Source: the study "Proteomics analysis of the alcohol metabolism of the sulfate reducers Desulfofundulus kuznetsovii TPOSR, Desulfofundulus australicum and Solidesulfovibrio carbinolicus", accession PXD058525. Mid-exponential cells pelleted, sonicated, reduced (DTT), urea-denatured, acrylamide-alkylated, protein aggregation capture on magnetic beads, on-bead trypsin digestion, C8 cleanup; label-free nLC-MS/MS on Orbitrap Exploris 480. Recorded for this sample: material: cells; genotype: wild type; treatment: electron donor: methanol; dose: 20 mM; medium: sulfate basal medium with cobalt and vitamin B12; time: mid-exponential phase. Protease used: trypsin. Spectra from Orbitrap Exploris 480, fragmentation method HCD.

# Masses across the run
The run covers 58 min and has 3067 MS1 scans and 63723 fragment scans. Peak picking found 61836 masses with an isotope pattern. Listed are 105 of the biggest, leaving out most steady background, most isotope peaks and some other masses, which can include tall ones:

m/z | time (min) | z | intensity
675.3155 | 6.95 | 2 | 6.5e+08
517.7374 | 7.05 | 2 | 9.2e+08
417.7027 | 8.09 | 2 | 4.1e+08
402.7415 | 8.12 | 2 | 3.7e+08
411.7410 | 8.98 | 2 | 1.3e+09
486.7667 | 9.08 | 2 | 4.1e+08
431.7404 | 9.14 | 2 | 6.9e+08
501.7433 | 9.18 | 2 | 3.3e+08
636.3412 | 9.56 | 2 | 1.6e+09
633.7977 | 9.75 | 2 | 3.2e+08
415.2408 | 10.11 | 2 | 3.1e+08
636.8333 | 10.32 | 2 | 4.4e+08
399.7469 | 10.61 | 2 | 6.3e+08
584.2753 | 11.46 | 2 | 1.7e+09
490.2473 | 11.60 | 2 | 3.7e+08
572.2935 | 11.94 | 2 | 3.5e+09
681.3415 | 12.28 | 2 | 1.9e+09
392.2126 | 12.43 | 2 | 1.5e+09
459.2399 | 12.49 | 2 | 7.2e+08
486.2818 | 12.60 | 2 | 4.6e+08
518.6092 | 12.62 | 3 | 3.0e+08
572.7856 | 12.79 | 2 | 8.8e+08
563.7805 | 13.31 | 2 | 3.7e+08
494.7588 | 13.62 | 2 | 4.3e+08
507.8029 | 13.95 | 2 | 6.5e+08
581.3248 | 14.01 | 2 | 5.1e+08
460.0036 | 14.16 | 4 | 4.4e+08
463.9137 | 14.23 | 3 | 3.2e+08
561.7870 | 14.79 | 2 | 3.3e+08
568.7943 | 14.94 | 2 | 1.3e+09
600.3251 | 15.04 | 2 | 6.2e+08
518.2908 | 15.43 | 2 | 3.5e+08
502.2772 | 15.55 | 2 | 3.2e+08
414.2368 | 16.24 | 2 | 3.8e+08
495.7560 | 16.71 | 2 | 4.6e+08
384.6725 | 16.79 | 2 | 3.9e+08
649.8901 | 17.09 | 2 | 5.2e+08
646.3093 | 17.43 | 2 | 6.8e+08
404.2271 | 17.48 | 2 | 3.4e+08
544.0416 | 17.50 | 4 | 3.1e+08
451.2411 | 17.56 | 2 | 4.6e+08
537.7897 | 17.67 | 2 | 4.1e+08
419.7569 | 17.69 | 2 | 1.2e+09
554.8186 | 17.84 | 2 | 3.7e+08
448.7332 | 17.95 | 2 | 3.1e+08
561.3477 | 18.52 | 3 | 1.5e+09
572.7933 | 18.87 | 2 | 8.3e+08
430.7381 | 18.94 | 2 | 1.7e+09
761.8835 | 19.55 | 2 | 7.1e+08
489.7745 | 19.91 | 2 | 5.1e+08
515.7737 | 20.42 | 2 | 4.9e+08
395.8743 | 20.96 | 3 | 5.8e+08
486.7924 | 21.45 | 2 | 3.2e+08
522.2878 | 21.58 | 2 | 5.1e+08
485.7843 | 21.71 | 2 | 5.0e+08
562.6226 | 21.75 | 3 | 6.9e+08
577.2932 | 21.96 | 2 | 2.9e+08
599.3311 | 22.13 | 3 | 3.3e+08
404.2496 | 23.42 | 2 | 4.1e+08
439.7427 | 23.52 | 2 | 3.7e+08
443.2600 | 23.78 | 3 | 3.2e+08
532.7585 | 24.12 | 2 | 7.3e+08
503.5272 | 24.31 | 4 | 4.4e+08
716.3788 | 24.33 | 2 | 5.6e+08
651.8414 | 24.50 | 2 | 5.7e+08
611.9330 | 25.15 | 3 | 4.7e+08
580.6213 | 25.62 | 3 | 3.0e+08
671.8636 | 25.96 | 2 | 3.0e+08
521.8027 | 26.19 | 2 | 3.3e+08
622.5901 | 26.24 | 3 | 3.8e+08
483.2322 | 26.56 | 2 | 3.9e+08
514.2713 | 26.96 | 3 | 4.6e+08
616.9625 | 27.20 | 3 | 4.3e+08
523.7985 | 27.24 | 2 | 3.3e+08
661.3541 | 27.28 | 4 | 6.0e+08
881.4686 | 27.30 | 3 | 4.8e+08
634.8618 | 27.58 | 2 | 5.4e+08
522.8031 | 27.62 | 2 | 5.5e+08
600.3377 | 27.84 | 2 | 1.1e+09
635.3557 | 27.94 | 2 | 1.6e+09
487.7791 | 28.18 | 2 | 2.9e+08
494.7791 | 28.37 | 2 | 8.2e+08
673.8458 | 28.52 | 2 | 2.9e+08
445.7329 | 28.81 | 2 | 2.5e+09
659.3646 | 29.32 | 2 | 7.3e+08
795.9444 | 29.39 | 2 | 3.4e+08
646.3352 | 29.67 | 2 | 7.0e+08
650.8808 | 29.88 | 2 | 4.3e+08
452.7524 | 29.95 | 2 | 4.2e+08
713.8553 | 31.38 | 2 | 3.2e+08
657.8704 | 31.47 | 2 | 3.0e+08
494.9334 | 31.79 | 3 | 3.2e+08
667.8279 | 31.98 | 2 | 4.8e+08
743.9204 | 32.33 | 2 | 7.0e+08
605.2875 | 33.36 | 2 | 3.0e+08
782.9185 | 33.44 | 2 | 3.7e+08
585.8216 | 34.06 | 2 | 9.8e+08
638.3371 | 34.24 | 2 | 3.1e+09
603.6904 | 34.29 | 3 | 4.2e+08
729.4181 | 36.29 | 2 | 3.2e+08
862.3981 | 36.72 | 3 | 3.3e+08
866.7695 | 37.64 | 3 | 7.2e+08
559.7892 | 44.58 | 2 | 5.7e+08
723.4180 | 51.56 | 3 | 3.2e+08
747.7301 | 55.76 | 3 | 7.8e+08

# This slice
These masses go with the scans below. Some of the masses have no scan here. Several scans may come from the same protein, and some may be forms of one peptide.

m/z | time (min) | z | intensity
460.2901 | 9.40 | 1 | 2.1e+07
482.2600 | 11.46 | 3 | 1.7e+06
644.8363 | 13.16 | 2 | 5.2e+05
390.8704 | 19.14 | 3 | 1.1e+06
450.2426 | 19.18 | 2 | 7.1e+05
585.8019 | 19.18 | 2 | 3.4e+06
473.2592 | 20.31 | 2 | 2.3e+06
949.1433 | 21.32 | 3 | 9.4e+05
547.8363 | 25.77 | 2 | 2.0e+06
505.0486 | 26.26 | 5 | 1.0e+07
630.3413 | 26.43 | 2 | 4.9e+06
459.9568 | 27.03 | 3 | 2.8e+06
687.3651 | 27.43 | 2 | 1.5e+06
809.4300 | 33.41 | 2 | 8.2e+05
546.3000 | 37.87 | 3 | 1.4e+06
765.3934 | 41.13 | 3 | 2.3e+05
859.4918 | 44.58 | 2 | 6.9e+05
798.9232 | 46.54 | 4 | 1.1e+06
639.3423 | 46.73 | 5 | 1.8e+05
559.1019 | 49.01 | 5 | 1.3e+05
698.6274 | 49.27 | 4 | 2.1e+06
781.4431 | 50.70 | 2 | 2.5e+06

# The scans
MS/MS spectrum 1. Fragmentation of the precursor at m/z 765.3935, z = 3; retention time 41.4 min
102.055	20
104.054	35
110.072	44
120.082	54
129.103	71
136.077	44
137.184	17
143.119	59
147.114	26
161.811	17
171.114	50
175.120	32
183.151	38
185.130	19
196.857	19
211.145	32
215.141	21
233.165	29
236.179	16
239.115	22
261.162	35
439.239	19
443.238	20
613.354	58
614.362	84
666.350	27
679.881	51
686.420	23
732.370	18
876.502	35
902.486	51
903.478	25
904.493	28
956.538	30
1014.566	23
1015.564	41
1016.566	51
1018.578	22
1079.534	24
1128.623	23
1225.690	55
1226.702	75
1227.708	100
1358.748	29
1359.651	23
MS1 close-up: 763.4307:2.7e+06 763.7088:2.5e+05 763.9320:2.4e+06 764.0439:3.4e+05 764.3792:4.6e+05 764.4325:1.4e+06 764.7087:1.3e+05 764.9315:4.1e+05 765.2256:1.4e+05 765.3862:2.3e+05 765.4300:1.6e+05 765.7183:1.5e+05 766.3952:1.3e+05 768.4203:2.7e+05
Ranking: unidentified

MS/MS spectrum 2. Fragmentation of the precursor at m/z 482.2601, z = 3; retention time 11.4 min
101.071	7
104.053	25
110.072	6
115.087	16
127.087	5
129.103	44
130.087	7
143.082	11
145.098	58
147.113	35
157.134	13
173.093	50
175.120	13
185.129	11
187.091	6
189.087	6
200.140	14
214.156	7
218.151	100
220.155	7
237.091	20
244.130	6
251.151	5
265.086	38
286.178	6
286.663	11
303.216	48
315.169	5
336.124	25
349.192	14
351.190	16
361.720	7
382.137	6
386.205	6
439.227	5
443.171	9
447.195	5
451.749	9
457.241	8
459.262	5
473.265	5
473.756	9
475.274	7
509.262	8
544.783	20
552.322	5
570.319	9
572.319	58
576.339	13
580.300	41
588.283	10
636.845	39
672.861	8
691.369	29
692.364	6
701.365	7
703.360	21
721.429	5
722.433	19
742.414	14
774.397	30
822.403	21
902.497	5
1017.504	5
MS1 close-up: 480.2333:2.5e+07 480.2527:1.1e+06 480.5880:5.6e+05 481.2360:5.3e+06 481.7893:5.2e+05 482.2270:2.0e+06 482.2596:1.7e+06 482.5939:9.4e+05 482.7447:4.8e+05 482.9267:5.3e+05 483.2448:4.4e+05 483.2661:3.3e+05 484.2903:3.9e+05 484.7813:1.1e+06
Ranking:
  TALAADKAMPGDKR (0.99)
What each peak is:
mz,ion
175.120,y1
303.216,y2
572.319,y5
286.663,y5²⁺
703.360,y6
774.397,y7
902.497,y8
451.749,y8²⁺
509.262,y9²⁺
544.783,y10²⁺
580.300,y11²⁺
636.845,y12²⁺
173.093,b2
286.178,b3
742.414,b8
145.098,a2
115.087,internal AA-CO
143.082,internal AA
157.134,internal AL-CO
185.129,internal AL
200.140,internal KA
244.130,internal DK
315.169,internal ADK
386.205,internal AADK
104.053,M immonium

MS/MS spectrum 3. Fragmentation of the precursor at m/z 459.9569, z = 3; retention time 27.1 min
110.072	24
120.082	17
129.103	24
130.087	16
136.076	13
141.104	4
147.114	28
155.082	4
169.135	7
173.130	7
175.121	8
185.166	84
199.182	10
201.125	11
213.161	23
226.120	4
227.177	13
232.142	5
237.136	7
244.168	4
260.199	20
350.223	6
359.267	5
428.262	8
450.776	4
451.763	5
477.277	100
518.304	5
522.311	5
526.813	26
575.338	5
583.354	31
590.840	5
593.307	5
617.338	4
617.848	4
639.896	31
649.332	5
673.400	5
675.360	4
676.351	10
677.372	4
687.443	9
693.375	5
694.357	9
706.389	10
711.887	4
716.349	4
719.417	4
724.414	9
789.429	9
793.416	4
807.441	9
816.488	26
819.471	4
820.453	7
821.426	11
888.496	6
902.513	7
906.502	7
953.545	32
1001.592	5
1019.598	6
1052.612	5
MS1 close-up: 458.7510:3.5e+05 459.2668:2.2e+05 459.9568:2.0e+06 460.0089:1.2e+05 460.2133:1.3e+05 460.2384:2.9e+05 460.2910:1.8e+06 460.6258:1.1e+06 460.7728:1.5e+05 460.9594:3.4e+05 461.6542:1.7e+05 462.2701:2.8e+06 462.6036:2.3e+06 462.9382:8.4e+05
Ranking:
  VLLVHENITVLK (0.99)
What each peak is:
mz,ion
147.114,y1
260.199,y2
359.267,y3
687.443,y6
816.488,y7
953.545,y8
477.277,y8²⁺
1052.612,y9
526.813,y9²⁺
583.354,y10²⁺
639.896,y11²⁺
213.161,b2
1019.598,b9
129.103,y1-H2O
130.087,y1-NH3
1001.592,b9-H2O
185.166,a2
173.130,internal TV-CO
199.182,internal LL-CO
201.125,internal TV
227.177,internal LL
237.136,internal VH
350.223,internal LVH
110.072,H immonium

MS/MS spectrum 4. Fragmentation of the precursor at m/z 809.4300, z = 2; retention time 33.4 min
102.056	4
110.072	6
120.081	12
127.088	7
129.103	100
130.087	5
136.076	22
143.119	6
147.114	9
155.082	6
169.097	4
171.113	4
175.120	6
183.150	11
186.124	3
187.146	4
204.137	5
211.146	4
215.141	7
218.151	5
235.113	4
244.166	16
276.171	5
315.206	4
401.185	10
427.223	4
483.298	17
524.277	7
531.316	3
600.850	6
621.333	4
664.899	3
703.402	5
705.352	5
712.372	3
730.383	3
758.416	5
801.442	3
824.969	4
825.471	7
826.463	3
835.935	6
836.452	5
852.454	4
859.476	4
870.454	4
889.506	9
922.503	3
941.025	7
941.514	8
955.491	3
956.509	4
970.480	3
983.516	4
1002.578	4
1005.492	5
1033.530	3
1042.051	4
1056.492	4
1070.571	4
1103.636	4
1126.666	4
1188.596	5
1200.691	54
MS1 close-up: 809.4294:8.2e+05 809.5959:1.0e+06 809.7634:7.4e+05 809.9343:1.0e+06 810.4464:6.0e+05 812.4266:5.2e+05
Ranking: not identified

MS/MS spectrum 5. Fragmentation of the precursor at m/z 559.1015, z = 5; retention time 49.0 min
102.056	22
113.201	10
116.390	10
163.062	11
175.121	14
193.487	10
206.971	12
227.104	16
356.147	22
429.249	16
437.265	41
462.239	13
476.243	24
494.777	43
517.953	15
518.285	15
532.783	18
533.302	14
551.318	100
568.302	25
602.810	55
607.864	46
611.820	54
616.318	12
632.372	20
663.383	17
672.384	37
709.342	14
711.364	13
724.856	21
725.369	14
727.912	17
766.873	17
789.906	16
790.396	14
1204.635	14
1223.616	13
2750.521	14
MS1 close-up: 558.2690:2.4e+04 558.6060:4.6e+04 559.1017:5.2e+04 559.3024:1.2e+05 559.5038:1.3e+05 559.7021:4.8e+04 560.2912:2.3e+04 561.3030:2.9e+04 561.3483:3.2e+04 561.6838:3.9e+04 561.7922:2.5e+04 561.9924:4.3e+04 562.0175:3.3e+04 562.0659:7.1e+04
Ranking:
  TSDFLHHLLASPEELLDAGLKESLR (0.90)
What each peak is:
mz,ion
175.121,y1
632.372,y5
437.265,y8²⁺
494.777,y9²⁺
551.318,y10²⁺
607.864,y11²⁺
672.384,y12²⁺
476.243,b8²⁺
532.783,b9²⁺
568.302,b10²⁺
611.820,b11²⁺
724.856,b13²⁺
663.383,y12-H2O²⁺
727.912,y13-H2O²⁺
1204.635,b11-H2O
602.810,b11-H2O²⁺
227.104,internal PE
356.147,internal PEE
102.056,E immonium

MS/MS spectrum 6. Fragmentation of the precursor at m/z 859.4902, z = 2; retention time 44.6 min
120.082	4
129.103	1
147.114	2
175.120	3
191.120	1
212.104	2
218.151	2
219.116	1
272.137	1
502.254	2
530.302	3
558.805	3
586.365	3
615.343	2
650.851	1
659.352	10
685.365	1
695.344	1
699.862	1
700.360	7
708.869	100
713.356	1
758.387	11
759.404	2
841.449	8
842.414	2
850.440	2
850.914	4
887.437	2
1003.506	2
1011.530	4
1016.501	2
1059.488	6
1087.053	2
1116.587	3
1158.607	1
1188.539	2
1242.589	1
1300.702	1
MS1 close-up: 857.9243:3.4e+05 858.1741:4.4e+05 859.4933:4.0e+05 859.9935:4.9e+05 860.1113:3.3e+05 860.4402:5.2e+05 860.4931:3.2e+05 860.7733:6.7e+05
Ranking:
  RLPGFETAMLLASLAK (0.90)
What each peak is:
mz,ion
147.114,y1
218.151,y2
1003.506,b9
502.254,b9²⁺
1116.587,b10
558.805,b10²⁺
615.343,b11²⁺
1300.702,b12
650.851,b12²⁺
129.103,y1-H2O
685.365,b13-H2O²⁺
120.082,F immonium

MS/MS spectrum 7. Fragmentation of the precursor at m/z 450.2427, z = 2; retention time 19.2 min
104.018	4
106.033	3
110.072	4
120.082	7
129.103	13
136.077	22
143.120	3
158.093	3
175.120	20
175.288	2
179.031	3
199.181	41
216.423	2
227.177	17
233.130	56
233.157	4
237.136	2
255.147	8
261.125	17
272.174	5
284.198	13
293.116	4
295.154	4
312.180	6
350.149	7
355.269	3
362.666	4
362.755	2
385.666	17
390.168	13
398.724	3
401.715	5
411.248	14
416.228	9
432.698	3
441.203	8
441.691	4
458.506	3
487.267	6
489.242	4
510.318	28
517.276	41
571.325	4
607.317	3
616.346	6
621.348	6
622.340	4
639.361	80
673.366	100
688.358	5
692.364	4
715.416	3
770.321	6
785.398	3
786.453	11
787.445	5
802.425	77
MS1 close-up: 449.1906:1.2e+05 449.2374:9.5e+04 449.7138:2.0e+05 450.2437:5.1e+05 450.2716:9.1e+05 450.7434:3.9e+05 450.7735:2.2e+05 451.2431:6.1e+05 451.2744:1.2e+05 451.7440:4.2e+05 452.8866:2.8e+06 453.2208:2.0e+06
Ranking:
  PYEVVHR (0.99)
What each peak is:
mz,ion
175.120,y1
312.180,y2
411.248,y3
510.318,y4
639.361,y5
802.425,y6
401.715,y6²⁺
261.125,b2
390.168,b3
489.242,b4
158.093,y1-NH3
295.154,y2-NH3
621.348,y5-H2O
622.340,y5-NH3
785.398,y6-NH3
233.130,a2
237.136,internal VH
293.116,internal YE
110.072,H immonium
136.077,Y immonium

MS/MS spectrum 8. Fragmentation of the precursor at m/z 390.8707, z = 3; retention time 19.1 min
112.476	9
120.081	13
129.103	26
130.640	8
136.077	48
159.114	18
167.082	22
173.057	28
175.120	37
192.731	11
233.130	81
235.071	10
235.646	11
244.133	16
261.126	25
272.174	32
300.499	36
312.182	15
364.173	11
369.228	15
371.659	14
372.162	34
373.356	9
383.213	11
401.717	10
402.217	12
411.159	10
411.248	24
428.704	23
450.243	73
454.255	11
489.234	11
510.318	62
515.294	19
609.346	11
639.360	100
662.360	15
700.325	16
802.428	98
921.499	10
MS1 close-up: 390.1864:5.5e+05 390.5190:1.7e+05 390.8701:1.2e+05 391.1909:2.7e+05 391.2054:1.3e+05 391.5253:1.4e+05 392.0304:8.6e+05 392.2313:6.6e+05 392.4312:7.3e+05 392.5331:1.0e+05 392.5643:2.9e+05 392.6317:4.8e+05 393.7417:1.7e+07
Compared with scan 7, the neutral mass is about 271.12 Da heavier. Shared peaks include that scan's y1, y2, y3, y4, y5, y6 and y6²⁺.
Ranking:
  DGVPYEVVHR (0.99)
What each peak is:
mz,ion
175.120,y1
312.182,y2
411.248,y3
510.318,y4
639.360,y5
802.428,y6
401.717,y6²⁺
450.243,y7²⁺
300.499,y7³⁺
173.057,b2
244.133,a3
233.130,internal PY-CO
261.126,internal PY
489.234,internal VPYE
136.077,Y immonium

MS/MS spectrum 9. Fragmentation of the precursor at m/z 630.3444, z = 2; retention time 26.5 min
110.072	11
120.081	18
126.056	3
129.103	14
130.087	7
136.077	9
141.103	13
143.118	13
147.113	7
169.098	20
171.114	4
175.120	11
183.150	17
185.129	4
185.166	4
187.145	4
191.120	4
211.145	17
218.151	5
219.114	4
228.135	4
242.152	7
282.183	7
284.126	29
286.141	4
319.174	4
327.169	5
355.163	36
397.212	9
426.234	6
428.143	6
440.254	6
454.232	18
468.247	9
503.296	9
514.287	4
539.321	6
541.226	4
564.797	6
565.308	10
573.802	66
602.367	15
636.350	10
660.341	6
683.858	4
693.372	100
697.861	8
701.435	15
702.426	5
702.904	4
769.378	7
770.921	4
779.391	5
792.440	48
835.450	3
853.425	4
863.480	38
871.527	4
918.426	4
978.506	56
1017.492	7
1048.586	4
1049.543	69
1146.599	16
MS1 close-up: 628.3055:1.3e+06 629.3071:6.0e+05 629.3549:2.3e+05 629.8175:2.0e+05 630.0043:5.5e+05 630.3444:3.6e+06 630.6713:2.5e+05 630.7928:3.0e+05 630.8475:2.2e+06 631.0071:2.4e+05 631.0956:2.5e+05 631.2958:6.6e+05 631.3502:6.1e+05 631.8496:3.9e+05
Ranking:
  LPADAVGANYLR (0.99)
What each peak is:
mz,ion
175.120,y1
565.308,y4
636.350,y5
693.372,y6
792.440,y7
863.480,y8
978.506,y9
1049.543,y10
1146.599,y11
573.802,y11²⁺
211.145,b2
282.183,b3
397.212,b4
468.247,b5
564.797,y11-H2O²⁺
183.150,a2
440.254,a5
141.103,internal PA-CO
143.118,internal AV-CO
169.098,internal PA
171.114,internal AV
228.135,internal AVG
284.126,internal PAD
286.141,internal DAV
355.163,internal PADA
454.232,internal PADAV
136.077,Y immonium
Apparently also in the isolation window: EGSDGLVVAIGSR [z=2] - y3 319.174, y5 503.296, y6 602.367, y7 701.435

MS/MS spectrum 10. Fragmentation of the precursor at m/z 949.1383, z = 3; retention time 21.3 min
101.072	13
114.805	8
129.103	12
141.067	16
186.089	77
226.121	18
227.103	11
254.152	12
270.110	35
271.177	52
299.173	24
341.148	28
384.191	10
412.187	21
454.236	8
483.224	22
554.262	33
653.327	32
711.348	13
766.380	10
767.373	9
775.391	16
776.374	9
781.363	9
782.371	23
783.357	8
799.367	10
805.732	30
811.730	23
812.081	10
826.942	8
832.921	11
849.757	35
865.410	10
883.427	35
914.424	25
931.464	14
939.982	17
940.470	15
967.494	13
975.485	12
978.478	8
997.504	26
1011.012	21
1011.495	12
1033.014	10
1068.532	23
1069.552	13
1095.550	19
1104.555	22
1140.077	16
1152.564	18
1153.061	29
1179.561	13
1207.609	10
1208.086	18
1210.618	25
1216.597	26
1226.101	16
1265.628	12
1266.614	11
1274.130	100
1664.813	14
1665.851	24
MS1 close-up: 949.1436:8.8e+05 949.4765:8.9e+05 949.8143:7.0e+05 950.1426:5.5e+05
Ranking:
  GGALPGDAAAAVETPQASAPAKPDSQDKQP (0.90)
What each peak is:
mz,ion
914.424,y8
1210.618,y11
1664.813,y16
832.921,y16²⁺
883.427,y17²⁺
997.504,y19²⁺
1033.014,y20²⁺
1068.532,y21²⁺
1274.130,y26²⁺
186.089,b3
299.173,b4
226.121,y2-H2O
227.103,y2-NH3
799.367,y7-H2O
1095.550,y10-H2O
711.348,y14-H2O²⁺
775.391,y15-H2O²⁺
1216.597,y25-H2O²⁺
1265.628,y26-NH3²⁺
271.177,a4
270.110,internal PGD
341.148,internal PGDA
384.191,internal PQAS
412.187,internal PGDAA
483.224,internal PGDAAA
101.072,Q immonium

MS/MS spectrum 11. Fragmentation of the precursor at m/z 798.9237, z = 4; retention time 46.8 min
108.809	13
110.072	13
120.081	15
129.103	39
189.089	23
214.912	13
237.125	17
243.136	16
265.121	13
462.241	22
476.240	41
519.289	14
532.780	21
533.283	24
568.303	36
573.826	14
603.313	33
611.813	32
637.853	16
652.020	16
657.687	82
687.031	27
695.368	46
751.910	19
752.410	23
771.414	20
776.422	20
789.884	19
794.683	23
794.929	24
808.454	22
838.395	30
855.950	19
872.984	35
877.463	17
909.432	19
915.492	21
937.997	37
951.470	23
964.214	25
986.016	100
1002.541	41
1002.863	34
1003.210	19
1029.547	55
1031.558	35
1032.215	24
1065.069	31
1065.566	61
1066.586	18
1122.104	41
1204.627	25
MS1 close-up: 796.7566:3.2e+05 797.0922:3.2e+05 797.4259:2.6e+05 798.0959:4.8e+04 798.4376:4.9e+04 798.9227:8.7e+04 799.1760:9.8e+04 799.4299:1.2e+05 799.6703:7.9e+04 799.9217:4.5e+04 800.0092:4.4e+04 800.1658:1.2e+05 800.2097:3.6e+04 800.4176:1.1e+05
Against scan 5, the neutral mass is about 401.19 Da heavier. The peaks in common include scan 5's b8²⁺, b9²⁺, b10²⁺ and b11²⁺. Shifted by that mass, divided by the ion's charge: scan 5's y8²⁺ to 637.853 (y12²⁺ here), y9²⁺ to 695.368 (y13²⁺ here), y10²⁺ to 751.910 (y14²⁺ here), y11²⁺ to 808.454 (y15²⁺ here), y12²⁺ to 872.984 (y16²⁺ here).
Ranking:
  TSDFLHHLLASPEELLDAGLKESLRSEGK (0.90)
What each peak is:
mz,ion
776.422,y7
573.826,y10²⁺
637.853,y12²⁺
695.368,y13²⁺
751.910,y14²⁺
808.454,y15²⁺
872.984,y16²⁺
986.016,y18²⁺
657.687,y18³⁺
1029.547,y19²⁺
1065.069,y20²⁺
189.089,b2
838.395,b7
951.470,b8
476.240,b8²⁺
532.780,b9²⁺
568.303,b10²⁺
611.813,b11²⁺
129.103,y1-H2O
1204.627,b11-H2O
243.136,internal EL
110.072,H immonium
120.081,F immonium
533.283,b9²⁺ M+1
752.410,y14²⁺ M+1
1065.566,y20²⁺ M+1

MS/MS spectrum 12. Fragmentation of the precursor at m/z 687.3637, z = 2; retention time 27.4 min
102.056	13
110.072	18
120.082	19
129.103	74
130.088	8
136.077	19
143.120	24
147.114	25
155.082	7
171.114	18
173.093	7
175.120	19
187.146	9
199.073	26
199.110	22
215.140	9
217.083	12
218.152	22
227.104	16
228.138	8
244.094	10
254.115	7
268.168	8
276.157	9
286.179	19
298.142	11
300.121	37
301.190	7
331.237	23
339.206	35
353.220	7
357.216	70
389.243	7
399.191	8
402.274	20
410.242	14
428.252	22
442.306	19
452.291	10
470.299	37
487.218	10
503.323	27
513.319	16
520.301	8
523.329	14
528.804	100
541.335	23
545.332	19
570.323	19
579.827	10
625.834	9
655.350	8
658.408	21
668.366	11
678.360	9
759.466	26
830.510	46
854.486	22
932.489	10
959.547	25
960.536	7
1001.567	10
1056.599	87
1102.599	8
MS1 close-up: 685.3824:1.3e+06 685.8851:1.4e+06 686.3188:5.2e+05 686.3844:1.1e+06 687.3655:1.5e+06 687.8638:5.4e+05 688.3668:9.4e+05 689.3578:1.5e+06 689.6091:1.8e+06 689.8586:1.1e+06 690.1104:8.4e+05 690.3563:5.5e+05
Ranking:
  DTTPEATLGVIEK (0.99)
What each peak is:
mz,ion
147.114,y1
276.157,y2
389.243,y3
545.332,y5
759.466,y7
830.510,y8
959.547,y9
1056.599,y10
528.804,y10²⁺
217.083,b2
129.103,y1-H2O
130.088,y1-NH3
470.299,y4-H2O
570.323,y11-H2O²⁺
199.073,b2-H2O
300.121,b3-H2O
678.360,precursor-H2O²⁺
268.168,internal ATL-H2O
286.179,internal ATL
298.142,internal PEA
399.191,internal TPEA
102.056,E immonium

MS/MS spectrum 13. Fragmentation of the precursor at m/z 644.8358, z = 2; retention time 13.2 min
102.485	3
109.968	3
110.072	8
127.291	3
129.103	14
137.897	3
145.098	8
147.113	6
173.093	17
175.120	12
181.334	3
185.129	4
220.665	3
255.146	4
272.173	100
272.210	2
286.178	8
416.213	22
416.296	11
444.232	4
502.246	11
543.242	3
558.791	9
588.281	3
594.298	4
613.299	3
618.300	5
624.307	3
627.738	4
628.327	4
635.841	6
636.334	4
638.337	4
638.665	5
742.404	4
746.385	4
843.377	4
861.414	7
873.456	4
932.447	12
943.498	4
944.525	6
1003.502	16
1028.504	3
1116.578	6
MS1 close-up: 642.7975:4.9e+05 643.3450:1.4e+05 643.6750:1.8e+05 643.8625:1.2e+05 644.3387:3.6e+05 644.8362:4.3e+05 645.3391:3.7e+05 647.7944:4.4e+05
Compared with scan 2, this peptide measures about 156.10 Da lighter. Recurring here: scan 2's b2, b3 and b8. Moved by the same mass, divided by the ion's charge: that scan's y2 to 147.113 (y1 here), y5 to 416.213 (y4 here), y7 to 618.300 (y6 here), y8 to 746.385 (y7 here), y11²⁺ to 502.246 (y10²⁺ here).
Ranking:
  TALAADKAMPGDK (0.99)
What each peak is:
mz,ion
147.113,y1
416.213,y4
618.300,y6
746.385,y7
861.414,y8
932.447,y9
1003.502,y10
502.246,y10²⁺
1116.578,y11
558.791,y11²⁺
594.298,y12²⁺
173.093,b2
286.178,b3
742.404,b8
873.456,b9
129.103,y1-H2O
145.098,a2

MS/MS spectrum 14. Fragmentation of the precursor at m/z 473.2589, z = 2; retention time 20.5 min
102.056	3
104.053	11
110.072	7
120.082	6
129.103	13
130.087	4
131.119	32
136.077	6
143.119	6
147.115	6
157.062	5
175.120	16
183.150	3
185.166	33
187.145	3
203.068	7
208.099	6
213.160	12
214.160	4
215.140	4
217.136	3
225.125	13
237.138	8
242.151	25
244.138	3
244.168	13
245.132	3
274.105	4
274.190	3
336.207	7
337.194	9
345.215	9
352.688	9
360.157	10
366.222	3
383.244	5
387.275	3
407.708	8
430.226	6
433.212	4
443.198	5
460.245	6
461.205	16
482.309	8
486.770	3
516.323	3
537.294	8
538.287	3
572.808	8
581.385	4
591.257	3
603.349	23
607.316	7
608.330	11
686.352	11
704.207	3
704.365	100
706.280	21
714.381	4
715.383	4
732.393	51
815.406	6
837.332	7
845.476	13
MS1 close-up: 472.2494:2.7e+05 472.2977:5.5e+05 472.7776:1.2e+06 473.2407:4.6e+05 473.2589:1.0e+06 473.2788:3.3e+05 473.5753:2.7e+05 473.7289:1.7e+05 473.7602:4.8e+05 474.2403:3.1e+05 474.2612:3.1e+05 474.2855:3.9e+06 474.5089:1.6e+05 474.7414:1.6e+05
Ranking:
  IQPFDTPK (0.99)
What each peak is:
mz,ion
147.115,y1
244.168,y2
345.215,y3
460.245,y4
607.316,y5
704.365,y6
352.688,y6²⁺
242.151,b2
129.103,y1-H2O
130.087,y1-NH3
686.352,y6-H2O
815.406,y7-NH3
407.708,y7-H2O²⁺
225.125,b2-NH3
214.160,a2
360.157,internal PFD
461.205,internal PFDT
120.082,F immonium

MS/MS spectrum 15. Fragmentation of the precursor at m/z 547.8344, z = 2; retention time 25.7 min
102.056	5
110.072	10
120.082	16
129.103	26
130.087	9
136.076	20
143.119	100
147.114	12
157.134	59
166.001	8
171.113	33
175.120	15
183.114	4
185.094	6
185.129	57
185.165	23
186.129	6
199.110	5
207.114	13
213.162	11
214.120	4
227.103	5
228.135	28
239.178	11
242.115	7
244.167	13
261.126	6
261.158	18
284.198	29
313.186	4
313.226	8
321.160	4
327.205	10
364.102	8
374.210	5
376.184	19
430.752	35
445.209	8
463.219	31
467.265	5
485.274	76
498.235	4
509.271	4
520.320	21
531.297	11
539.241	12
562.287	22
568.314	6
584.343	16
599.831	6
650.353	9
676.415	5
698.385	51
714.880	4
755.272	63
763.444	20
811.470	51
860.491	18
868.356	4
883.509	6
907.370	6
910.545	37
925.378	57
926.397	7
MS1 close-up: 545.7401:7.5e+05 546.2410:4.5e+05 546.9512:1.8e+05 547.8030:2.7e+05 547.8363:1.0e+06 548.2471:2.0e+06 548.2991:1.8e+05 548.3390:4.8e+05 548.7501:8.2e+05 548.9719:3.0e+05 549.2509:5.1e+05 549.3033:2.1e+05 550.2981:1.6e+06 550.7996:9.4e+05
Ranking:
  AIVINVPGSPK (0.99)
What each peak is:
mz,ion
147.114,y1
244.167,y2
485.274,y5
584.343,y6
698.385,y7
811.470,y8
910.545,y9
185.129,b2
284.198,b3
129.103,y1-H2O
130.087,y1-NH3
313.186,y3-H2O
467.265,y5-H2O
157.134,a2
242.115,internal PGS
327.205,internal VIN

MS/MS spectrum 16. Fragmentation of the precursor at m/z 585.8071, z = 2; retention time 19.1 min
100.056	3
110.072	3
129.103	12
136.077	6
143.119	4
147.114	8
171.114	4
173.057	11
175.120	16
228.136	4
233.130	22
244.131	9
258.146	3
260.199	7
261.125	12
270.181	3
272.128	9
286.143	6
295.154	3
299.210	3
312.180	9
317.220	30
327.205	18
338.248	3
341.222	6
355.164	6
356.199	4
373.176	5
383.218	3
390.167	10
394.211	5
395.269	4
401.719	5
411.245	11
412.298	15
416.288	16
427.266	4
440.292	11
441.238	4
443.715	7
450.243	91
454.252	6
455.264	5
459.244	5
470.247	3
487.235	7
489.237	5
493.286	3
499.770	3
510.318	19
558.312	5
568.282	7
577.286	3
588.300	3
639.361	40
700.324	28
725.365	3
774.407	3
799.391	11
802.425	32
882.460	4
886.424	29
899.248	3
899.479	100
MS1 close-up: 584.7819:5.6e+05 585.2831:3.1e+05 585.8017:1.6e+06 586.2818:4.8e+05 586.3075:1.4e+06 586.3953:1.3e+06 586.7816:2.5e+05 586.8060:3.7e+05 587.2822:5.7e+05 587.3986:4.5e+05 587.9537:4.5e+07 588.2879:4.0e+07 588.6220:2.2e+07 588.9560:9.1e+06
The same neutral mass as scan 8, at another charge and at about the same time. Recurring here: that scan's y1, y2, y3, y4, y5, y6, y6²⁺ and y7²⁺.
Ranking:
  DGVPYEVVHR (0.90)
What each peak is:
mz,ion
175.120,y1
312.180,y2
411.245,y3
510.318,y4
639.361,y5
802.425,y6
401.719,y6²⁺
899.479,y7
450.243,y7²⁺
173.057,b2
272.128,b3
295.154,y2-NH3
493.286,y4-NH3
882.460,y7-NH3
441.238,y7-H2O²⁺
244.131,a3
577.286,precursor-NH3²⁺
233.130,internal PY-CO
261.125,internal PY
390.167,internal PYE
489.237,internal VPYE
725.365,internal PYEVVH
110.072,H immonium
136.077,Y immonium
Apparently also in the isolation window: DGLSVDMAAHR [z=2] - b3 286.143, b4 373.176, y3 383.218, y4 454.252, y6 700.324, y7 799.391, y8 886.424

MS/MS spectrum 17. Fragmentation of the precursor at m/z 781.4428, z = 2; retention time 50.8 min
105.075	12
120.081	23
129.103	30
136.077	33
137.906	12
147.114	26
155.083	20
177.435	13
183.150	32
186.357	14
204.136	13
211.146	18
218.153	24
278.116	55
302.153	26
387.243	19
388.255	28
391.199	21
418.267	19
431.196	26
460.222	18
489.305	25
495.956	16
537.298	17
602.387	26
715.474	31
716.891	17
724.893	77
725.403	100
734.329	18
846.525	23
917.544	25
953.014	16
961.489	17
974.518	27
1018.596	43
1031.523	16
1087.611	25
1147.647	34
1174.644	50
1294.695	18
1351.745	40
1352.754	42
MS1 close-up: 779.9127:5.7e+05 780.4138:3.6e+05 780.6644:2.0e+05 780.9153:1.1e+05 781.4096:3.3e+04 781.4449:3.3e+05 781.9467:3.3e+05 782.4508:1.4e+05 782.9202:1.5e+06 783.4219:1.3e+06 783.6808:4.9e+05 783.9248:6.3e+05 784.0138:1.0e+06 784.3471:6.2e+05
Ranking:
  LPGFETAMLLASLAK (0.99)
What each peak is:
mz,ion
147.114,y1
218.153,y2
418.267,y4
489.305,y5
602.387,y6
715.474,y7
846.525,y8
917.544,y9
1018.596,y10
1147.647,y11
1294.695,y12
1351.745,y13
724.893,y14²⁺
211.146,b2
129.103,y1-H2O
183.150,a2
155.083,internal PG
302.153,internal PGF
431.196,internal PGFE
120.081,F immonium
1352.754,y13 M+1

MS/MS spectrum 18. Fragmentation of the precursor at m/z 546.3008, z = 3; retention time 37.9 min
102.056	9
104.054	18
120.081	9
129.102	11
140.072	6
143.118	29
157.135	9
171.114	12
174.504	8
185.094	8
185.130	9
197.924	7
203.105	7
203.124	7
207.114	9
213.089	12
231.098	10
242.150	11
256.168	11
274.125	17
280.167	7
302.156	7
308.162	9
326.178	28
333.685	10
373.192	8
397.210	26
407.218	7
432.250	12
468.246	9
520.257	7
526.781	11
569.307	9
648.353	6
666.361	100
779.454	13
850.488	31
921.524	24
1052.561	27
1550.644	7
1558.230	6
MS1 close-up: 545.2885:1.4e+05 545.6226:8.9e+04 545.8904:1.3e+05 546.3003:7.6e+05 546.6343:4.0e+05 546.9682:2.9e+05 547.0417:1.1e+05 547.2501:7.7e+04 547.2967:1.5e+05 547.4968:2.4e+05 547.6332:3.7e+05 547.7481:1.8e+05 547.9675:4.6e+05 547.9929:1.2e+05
Ranking:
  ETLAAVMAAIPHGLDK (0.99)
What each peak is:
mz,ion
432.250,y4
569.307,y5
666.361,y6
333.685,y6²⁺
779.454,y7
850.488,y8
921.524,y9
1052.561,y10
526.781,y10²⁺
231.098,b2
129.102,y1-H2O
648.353,y6-H2O
213.089,b2-H2O
326.178,b3-H2O
397.210,b4-H2O
468.246,b5-H2O
102.056,a1
203.105,a2
143.118,internal AV-CO
157.135,internal LA-CO
171.114,internal AV
185.130,internal LA
242.150,internal AAV
256.168,internal LAA
274.125,internal MAA
302.156,internal AVM
373.192,internal AAVM
520.257,internal PHGLD
104.054,M immonium

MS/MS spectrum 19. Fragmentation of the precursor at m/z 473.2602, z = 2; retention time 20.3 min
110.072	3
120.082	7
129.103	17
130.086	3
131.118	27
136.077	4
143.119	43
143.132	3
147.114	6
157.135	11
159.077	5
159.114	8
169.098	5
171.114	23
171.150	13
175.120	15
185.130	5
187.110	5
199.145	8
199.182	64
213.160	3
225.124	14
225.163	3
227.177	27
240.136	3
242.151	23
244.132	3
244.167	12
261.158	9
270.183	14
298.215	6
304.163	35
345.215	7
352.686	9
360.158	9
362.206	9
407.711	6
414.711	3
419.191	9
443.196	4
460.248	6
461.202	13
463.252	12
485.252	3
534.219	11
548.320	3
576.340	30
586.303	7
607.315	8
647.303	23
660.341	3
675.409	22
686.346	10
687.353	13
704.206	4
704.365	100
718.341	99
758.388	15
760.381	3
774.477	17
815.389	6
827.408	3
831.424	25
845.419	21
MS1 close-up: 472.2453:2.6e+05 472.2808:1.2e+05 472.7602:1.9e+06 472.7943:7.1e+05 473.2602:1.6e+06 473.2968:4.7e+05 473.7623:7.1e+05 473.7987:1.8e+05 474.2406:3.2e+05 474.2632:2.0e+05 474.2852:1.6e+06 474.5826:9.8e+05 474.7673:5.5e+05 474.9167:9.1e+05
Same precursor as scan 14 and at about the same time. Recurring here: that scan's b2, y1, y2, y3, y4, y5, y6 and y6²⁺.
Ranking:
  IQPFDTPK (0.99)
What each peak is:
mz,ion
147.114,y1
244.167,y2
345.215,y3
460.248,y4
607.315,y5
304.163,y5²⁺
704.365,y6
352.686,y6²⁺
242.151,b2
129.103,y1-H2O
130.086,y1-NH3
815.389,y7-NH3
407.711,y7-H2O²⁺
225.124,b2-NH3
360.158,internal PFD
120.082,F immonium
Apparently also in the isolation window: GIVVLTTNK [z=2] - b2 171.114, y2 261.158, b3 270.183, y3 362.206, y4 463.252, y5 576.340, y6 675.409, y7 774.477

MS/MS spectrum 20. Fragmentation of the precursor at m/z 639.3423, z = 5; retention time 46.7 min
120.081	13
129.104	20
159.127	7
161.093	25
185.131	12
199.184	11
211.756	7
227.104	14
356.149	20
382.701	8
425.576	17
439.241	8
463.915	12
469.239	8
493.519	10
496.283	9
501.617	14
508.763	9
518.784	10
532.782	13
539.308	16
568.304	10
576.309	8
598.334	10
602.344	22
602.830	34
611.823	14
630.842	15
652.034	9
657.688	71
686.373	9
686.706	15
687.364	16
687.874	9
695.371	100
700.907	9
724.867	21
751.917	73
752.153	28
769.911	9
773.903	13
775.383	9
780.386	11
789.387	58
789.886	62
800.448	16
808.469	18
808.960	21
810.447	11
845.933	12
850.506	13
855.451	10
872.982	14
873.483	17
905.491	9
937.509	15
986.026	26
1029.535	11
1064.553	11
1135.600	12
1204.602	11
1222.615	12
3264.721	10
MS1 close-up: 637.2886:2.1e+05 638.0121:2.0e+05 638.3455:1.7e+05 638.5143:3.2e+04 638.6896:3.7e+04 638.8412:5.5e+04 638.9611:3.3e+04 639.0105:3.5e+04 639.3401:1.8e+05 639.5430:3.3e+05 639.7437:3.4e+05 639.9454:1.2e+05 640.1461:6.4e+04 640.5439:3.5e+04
Same neutral mass as scan 11, at another charge and at about the same time. The peaks in common include scan 11's b11²⁺, y13²⁺, y14²⁺, y15²⁺, y16²⁺, y18²⁺, y18³⁺ and y19²⁺.
Ranking:
  TSDFLHHLLASPEELLDAGLKESLRSEGK (0.90)
What each peak is:
mz,ion
576.309,y5
905.491,y8
602.344,y11²⁺
425.576,y12³⁺
695.371,y13²⁺
463.915,y13³⁺
751.917,y14²⁺
501.617,y14³⁺
808.469,y15²⁺
539.308,y15³⁺
872.982,y16²⁺
937.509,y17²⁺
986.026,y18²⁺
657.688,y18³⁺
1029.535,y19²⁺
686.706,y19³⁺
1064.553,b9
532.782,b9²⁺
1135.600,b10
568.304,b10²⁺
1222.615,b11
611.823,b11²⁺
724.867,b13²⁺
789.387,b14²⁺
845.933,b15²⁺
129.104,y1-H2O
508.763,y9-NH3²⁺
686.373,y13-H2O²⁺
1204.602,b11-H2O
780.386,b14-H2O²⁺
161.093,a2
185.131,internal LA
227.104,internal PE
356.149,internal PEE
120.081,F immonium
789.886,b14²⁺ M+1
873.483,y16²⁺ M+1

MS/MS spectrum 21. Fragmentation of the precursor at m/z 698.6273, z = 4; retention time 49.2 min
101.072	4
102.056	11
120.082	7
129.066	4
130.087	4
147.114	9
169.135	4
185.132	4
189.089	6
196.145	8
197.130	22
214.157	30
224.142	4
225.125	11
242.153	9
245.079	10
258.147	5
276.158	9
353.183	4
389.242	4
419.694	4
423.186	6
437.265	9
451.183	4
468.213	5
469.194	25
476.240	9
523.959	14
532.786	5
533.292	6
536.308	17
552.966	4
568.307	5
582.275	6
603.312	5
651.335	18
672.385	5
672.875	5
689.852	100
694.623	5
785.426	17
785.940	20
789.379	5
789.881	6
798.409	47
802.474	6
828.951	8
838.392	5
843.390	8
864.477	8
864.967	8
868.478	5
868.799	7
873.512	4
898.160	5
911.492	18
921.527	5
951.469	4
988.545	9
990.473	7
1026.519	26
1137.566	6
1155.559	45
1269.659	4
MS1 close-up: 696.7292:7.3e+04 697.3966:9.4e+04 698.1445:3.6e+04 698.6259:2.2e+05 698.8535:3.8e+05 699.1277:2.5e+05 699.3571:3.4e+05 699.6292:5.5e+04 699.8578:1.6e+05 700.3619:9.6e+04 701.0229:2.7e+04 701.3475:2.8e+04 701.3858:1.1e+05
Same neutral mass as scan 5, at another charge and at about the same time. Shared peaks include that scan's b8²⁺, b9²⁺, b10²⁺, y8²⁺ and y12²⁺.
Ranking:
  TSDFLHHLLASPEELLDAGLKESLR (0.99)
What each peak is:
mz,ion
802.474,y7
873.512,y8
437.265,y8²⁺
988.545,y9
672.385,y12²⁺
785.426,y14²⁺
523.959,y14³⁺
828.951,y15²⁺
552.966,y15³⁺
864.477,y16²⁺
868.478,y23³⁺
189.089,b2
451.183,b4
838.392,b7
419.694,b7²⁺
951.469,b8
476.240,b8²⁺
532.786,b9²⁺
568.307,b10²⁺
789.379,b14²⁺
651.335,b12-H2O²⁺
102.056,E immonium
120.082,F immonium
533.292,b9²⁺ M+1
789.881,b14²⁺ M+1
Apparently also in the isolation window: QIEDLFDFLEK [z=2] - y1 147.114, b2 242.153, y2 276.158, y3 389.242, y4 536.308, y6 798.409, y7 911.492, y8 1026.519, y9 1155.559

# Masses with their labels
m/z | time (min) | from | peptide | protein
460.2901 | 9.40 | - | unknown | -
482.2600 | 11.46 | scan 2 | TALAADKAMPGDKR | Uncharacterized protein (A0A4P6HPR6)
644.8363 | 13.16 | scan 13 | TALAADKAMPGDK | Uncharacterized protein (A0A4P6HPR6)
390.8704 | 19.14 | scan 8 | DGVPYEVVHR | Chemotaxis protein CheR (A0A4P6HIU2)
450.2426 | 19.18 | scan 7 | PYEVVHR | Chemotaxis protein CheR (A0A4P6HIU2)
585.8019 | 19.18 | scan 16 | DGVPYEVVHR | Chemotaxis protein CheR (A0A4P6HIU2)
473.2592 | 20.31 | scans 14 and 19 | IQPFDTPK | Chemotaxis protein CheR (A0A4P6HIU2)
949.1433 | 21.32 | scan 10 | GGALPGDAAAAVETPQASAPAKPDSQDKQP | Chemotaxis protein CheR (A0A4P6HIU2)
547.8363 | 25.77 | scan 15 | AIVINVPGSPK | Molybdopterin adenylyltransferase (A0A4P6HHM5)
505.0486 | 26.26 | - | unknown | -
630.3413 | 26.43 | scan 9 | LPADAVGANYLR | Chemotaxis protein CheR (A0A4P6HIU2)
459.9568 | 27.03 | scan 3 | VLLVHENITVLK | Chemotaxis protein CheR (A0A4P6HIU2)
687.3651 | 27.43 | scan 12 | DTTPEATLGVIEK | Molybdopterin adenylyltransferase (A0A4P6HHM5)
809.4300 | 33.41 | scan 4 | unknown | -
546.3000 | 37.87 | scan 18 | ETLAAVMAAIPHGLDK | Molybdopterin adenylyltransferase (A0A4P6HHM5)
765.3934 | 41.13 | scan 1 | unknown | -
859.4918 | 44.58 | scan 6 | RLPGFETAMLLASLAK | Molybdopterin adenylyltransferase (A0A4P6HHM5)
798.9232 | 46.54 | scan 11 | TSDFLHHLLASPEELLDAGLKESLRSEGK | Uncharacterized protein (A0A4P6HPR6)
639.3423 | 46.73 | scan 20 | TSDFLHHLLASPEELLDAGLKESLRSEGK | Uncharacterized protein (A0A4P6HPR6)
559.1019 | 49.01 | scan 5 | TSDFLHHLLASPEELLDAGLKESLR | Uncharacterized protein (A0A4P6HPR6)
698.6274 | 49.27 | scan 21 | TSDFLHHLLASPEELLDAGLKESLR | Uncharacterized protein (A0A4P6HPR6)
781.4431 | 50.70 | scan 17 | LPGFETAMLLASLAK | Molybdopterin adenylyltransferase (A0A4P6HHM5)

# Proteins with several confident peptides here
- Scans 2, 5, 11, 13, 20 and 21: 4 peptides of Uncharacterized protein (C3Y92_07960, A0A4P6HPR6, Solidesulfovibrio carbinolicus). These scans cover residues 180-193 and 213-241 of its 243 residues.
- Scans 3, 7, 8, 9, 10, 14, 16 and 19: 6 peptides of Chemotaxis protein CheR (C3Y92_04150, A0A4P6HIU2, Solidesulfovibrio carbinolicus). These scans cover residues 922-931, 1021-1032, 1082-1089, 1093-1104 and 1113-1142 of its 1142 residues.
- Scans 6, 12, 15, 17 and 18: 5 peptides of Molybdopterin adenylyltransferase (C3Y92_03065, A0A4P6HHM5, Solidesulfovibrio carbinolicus). These scans cover residues 177-205, 222-232 and 236-251 of its 262 residues.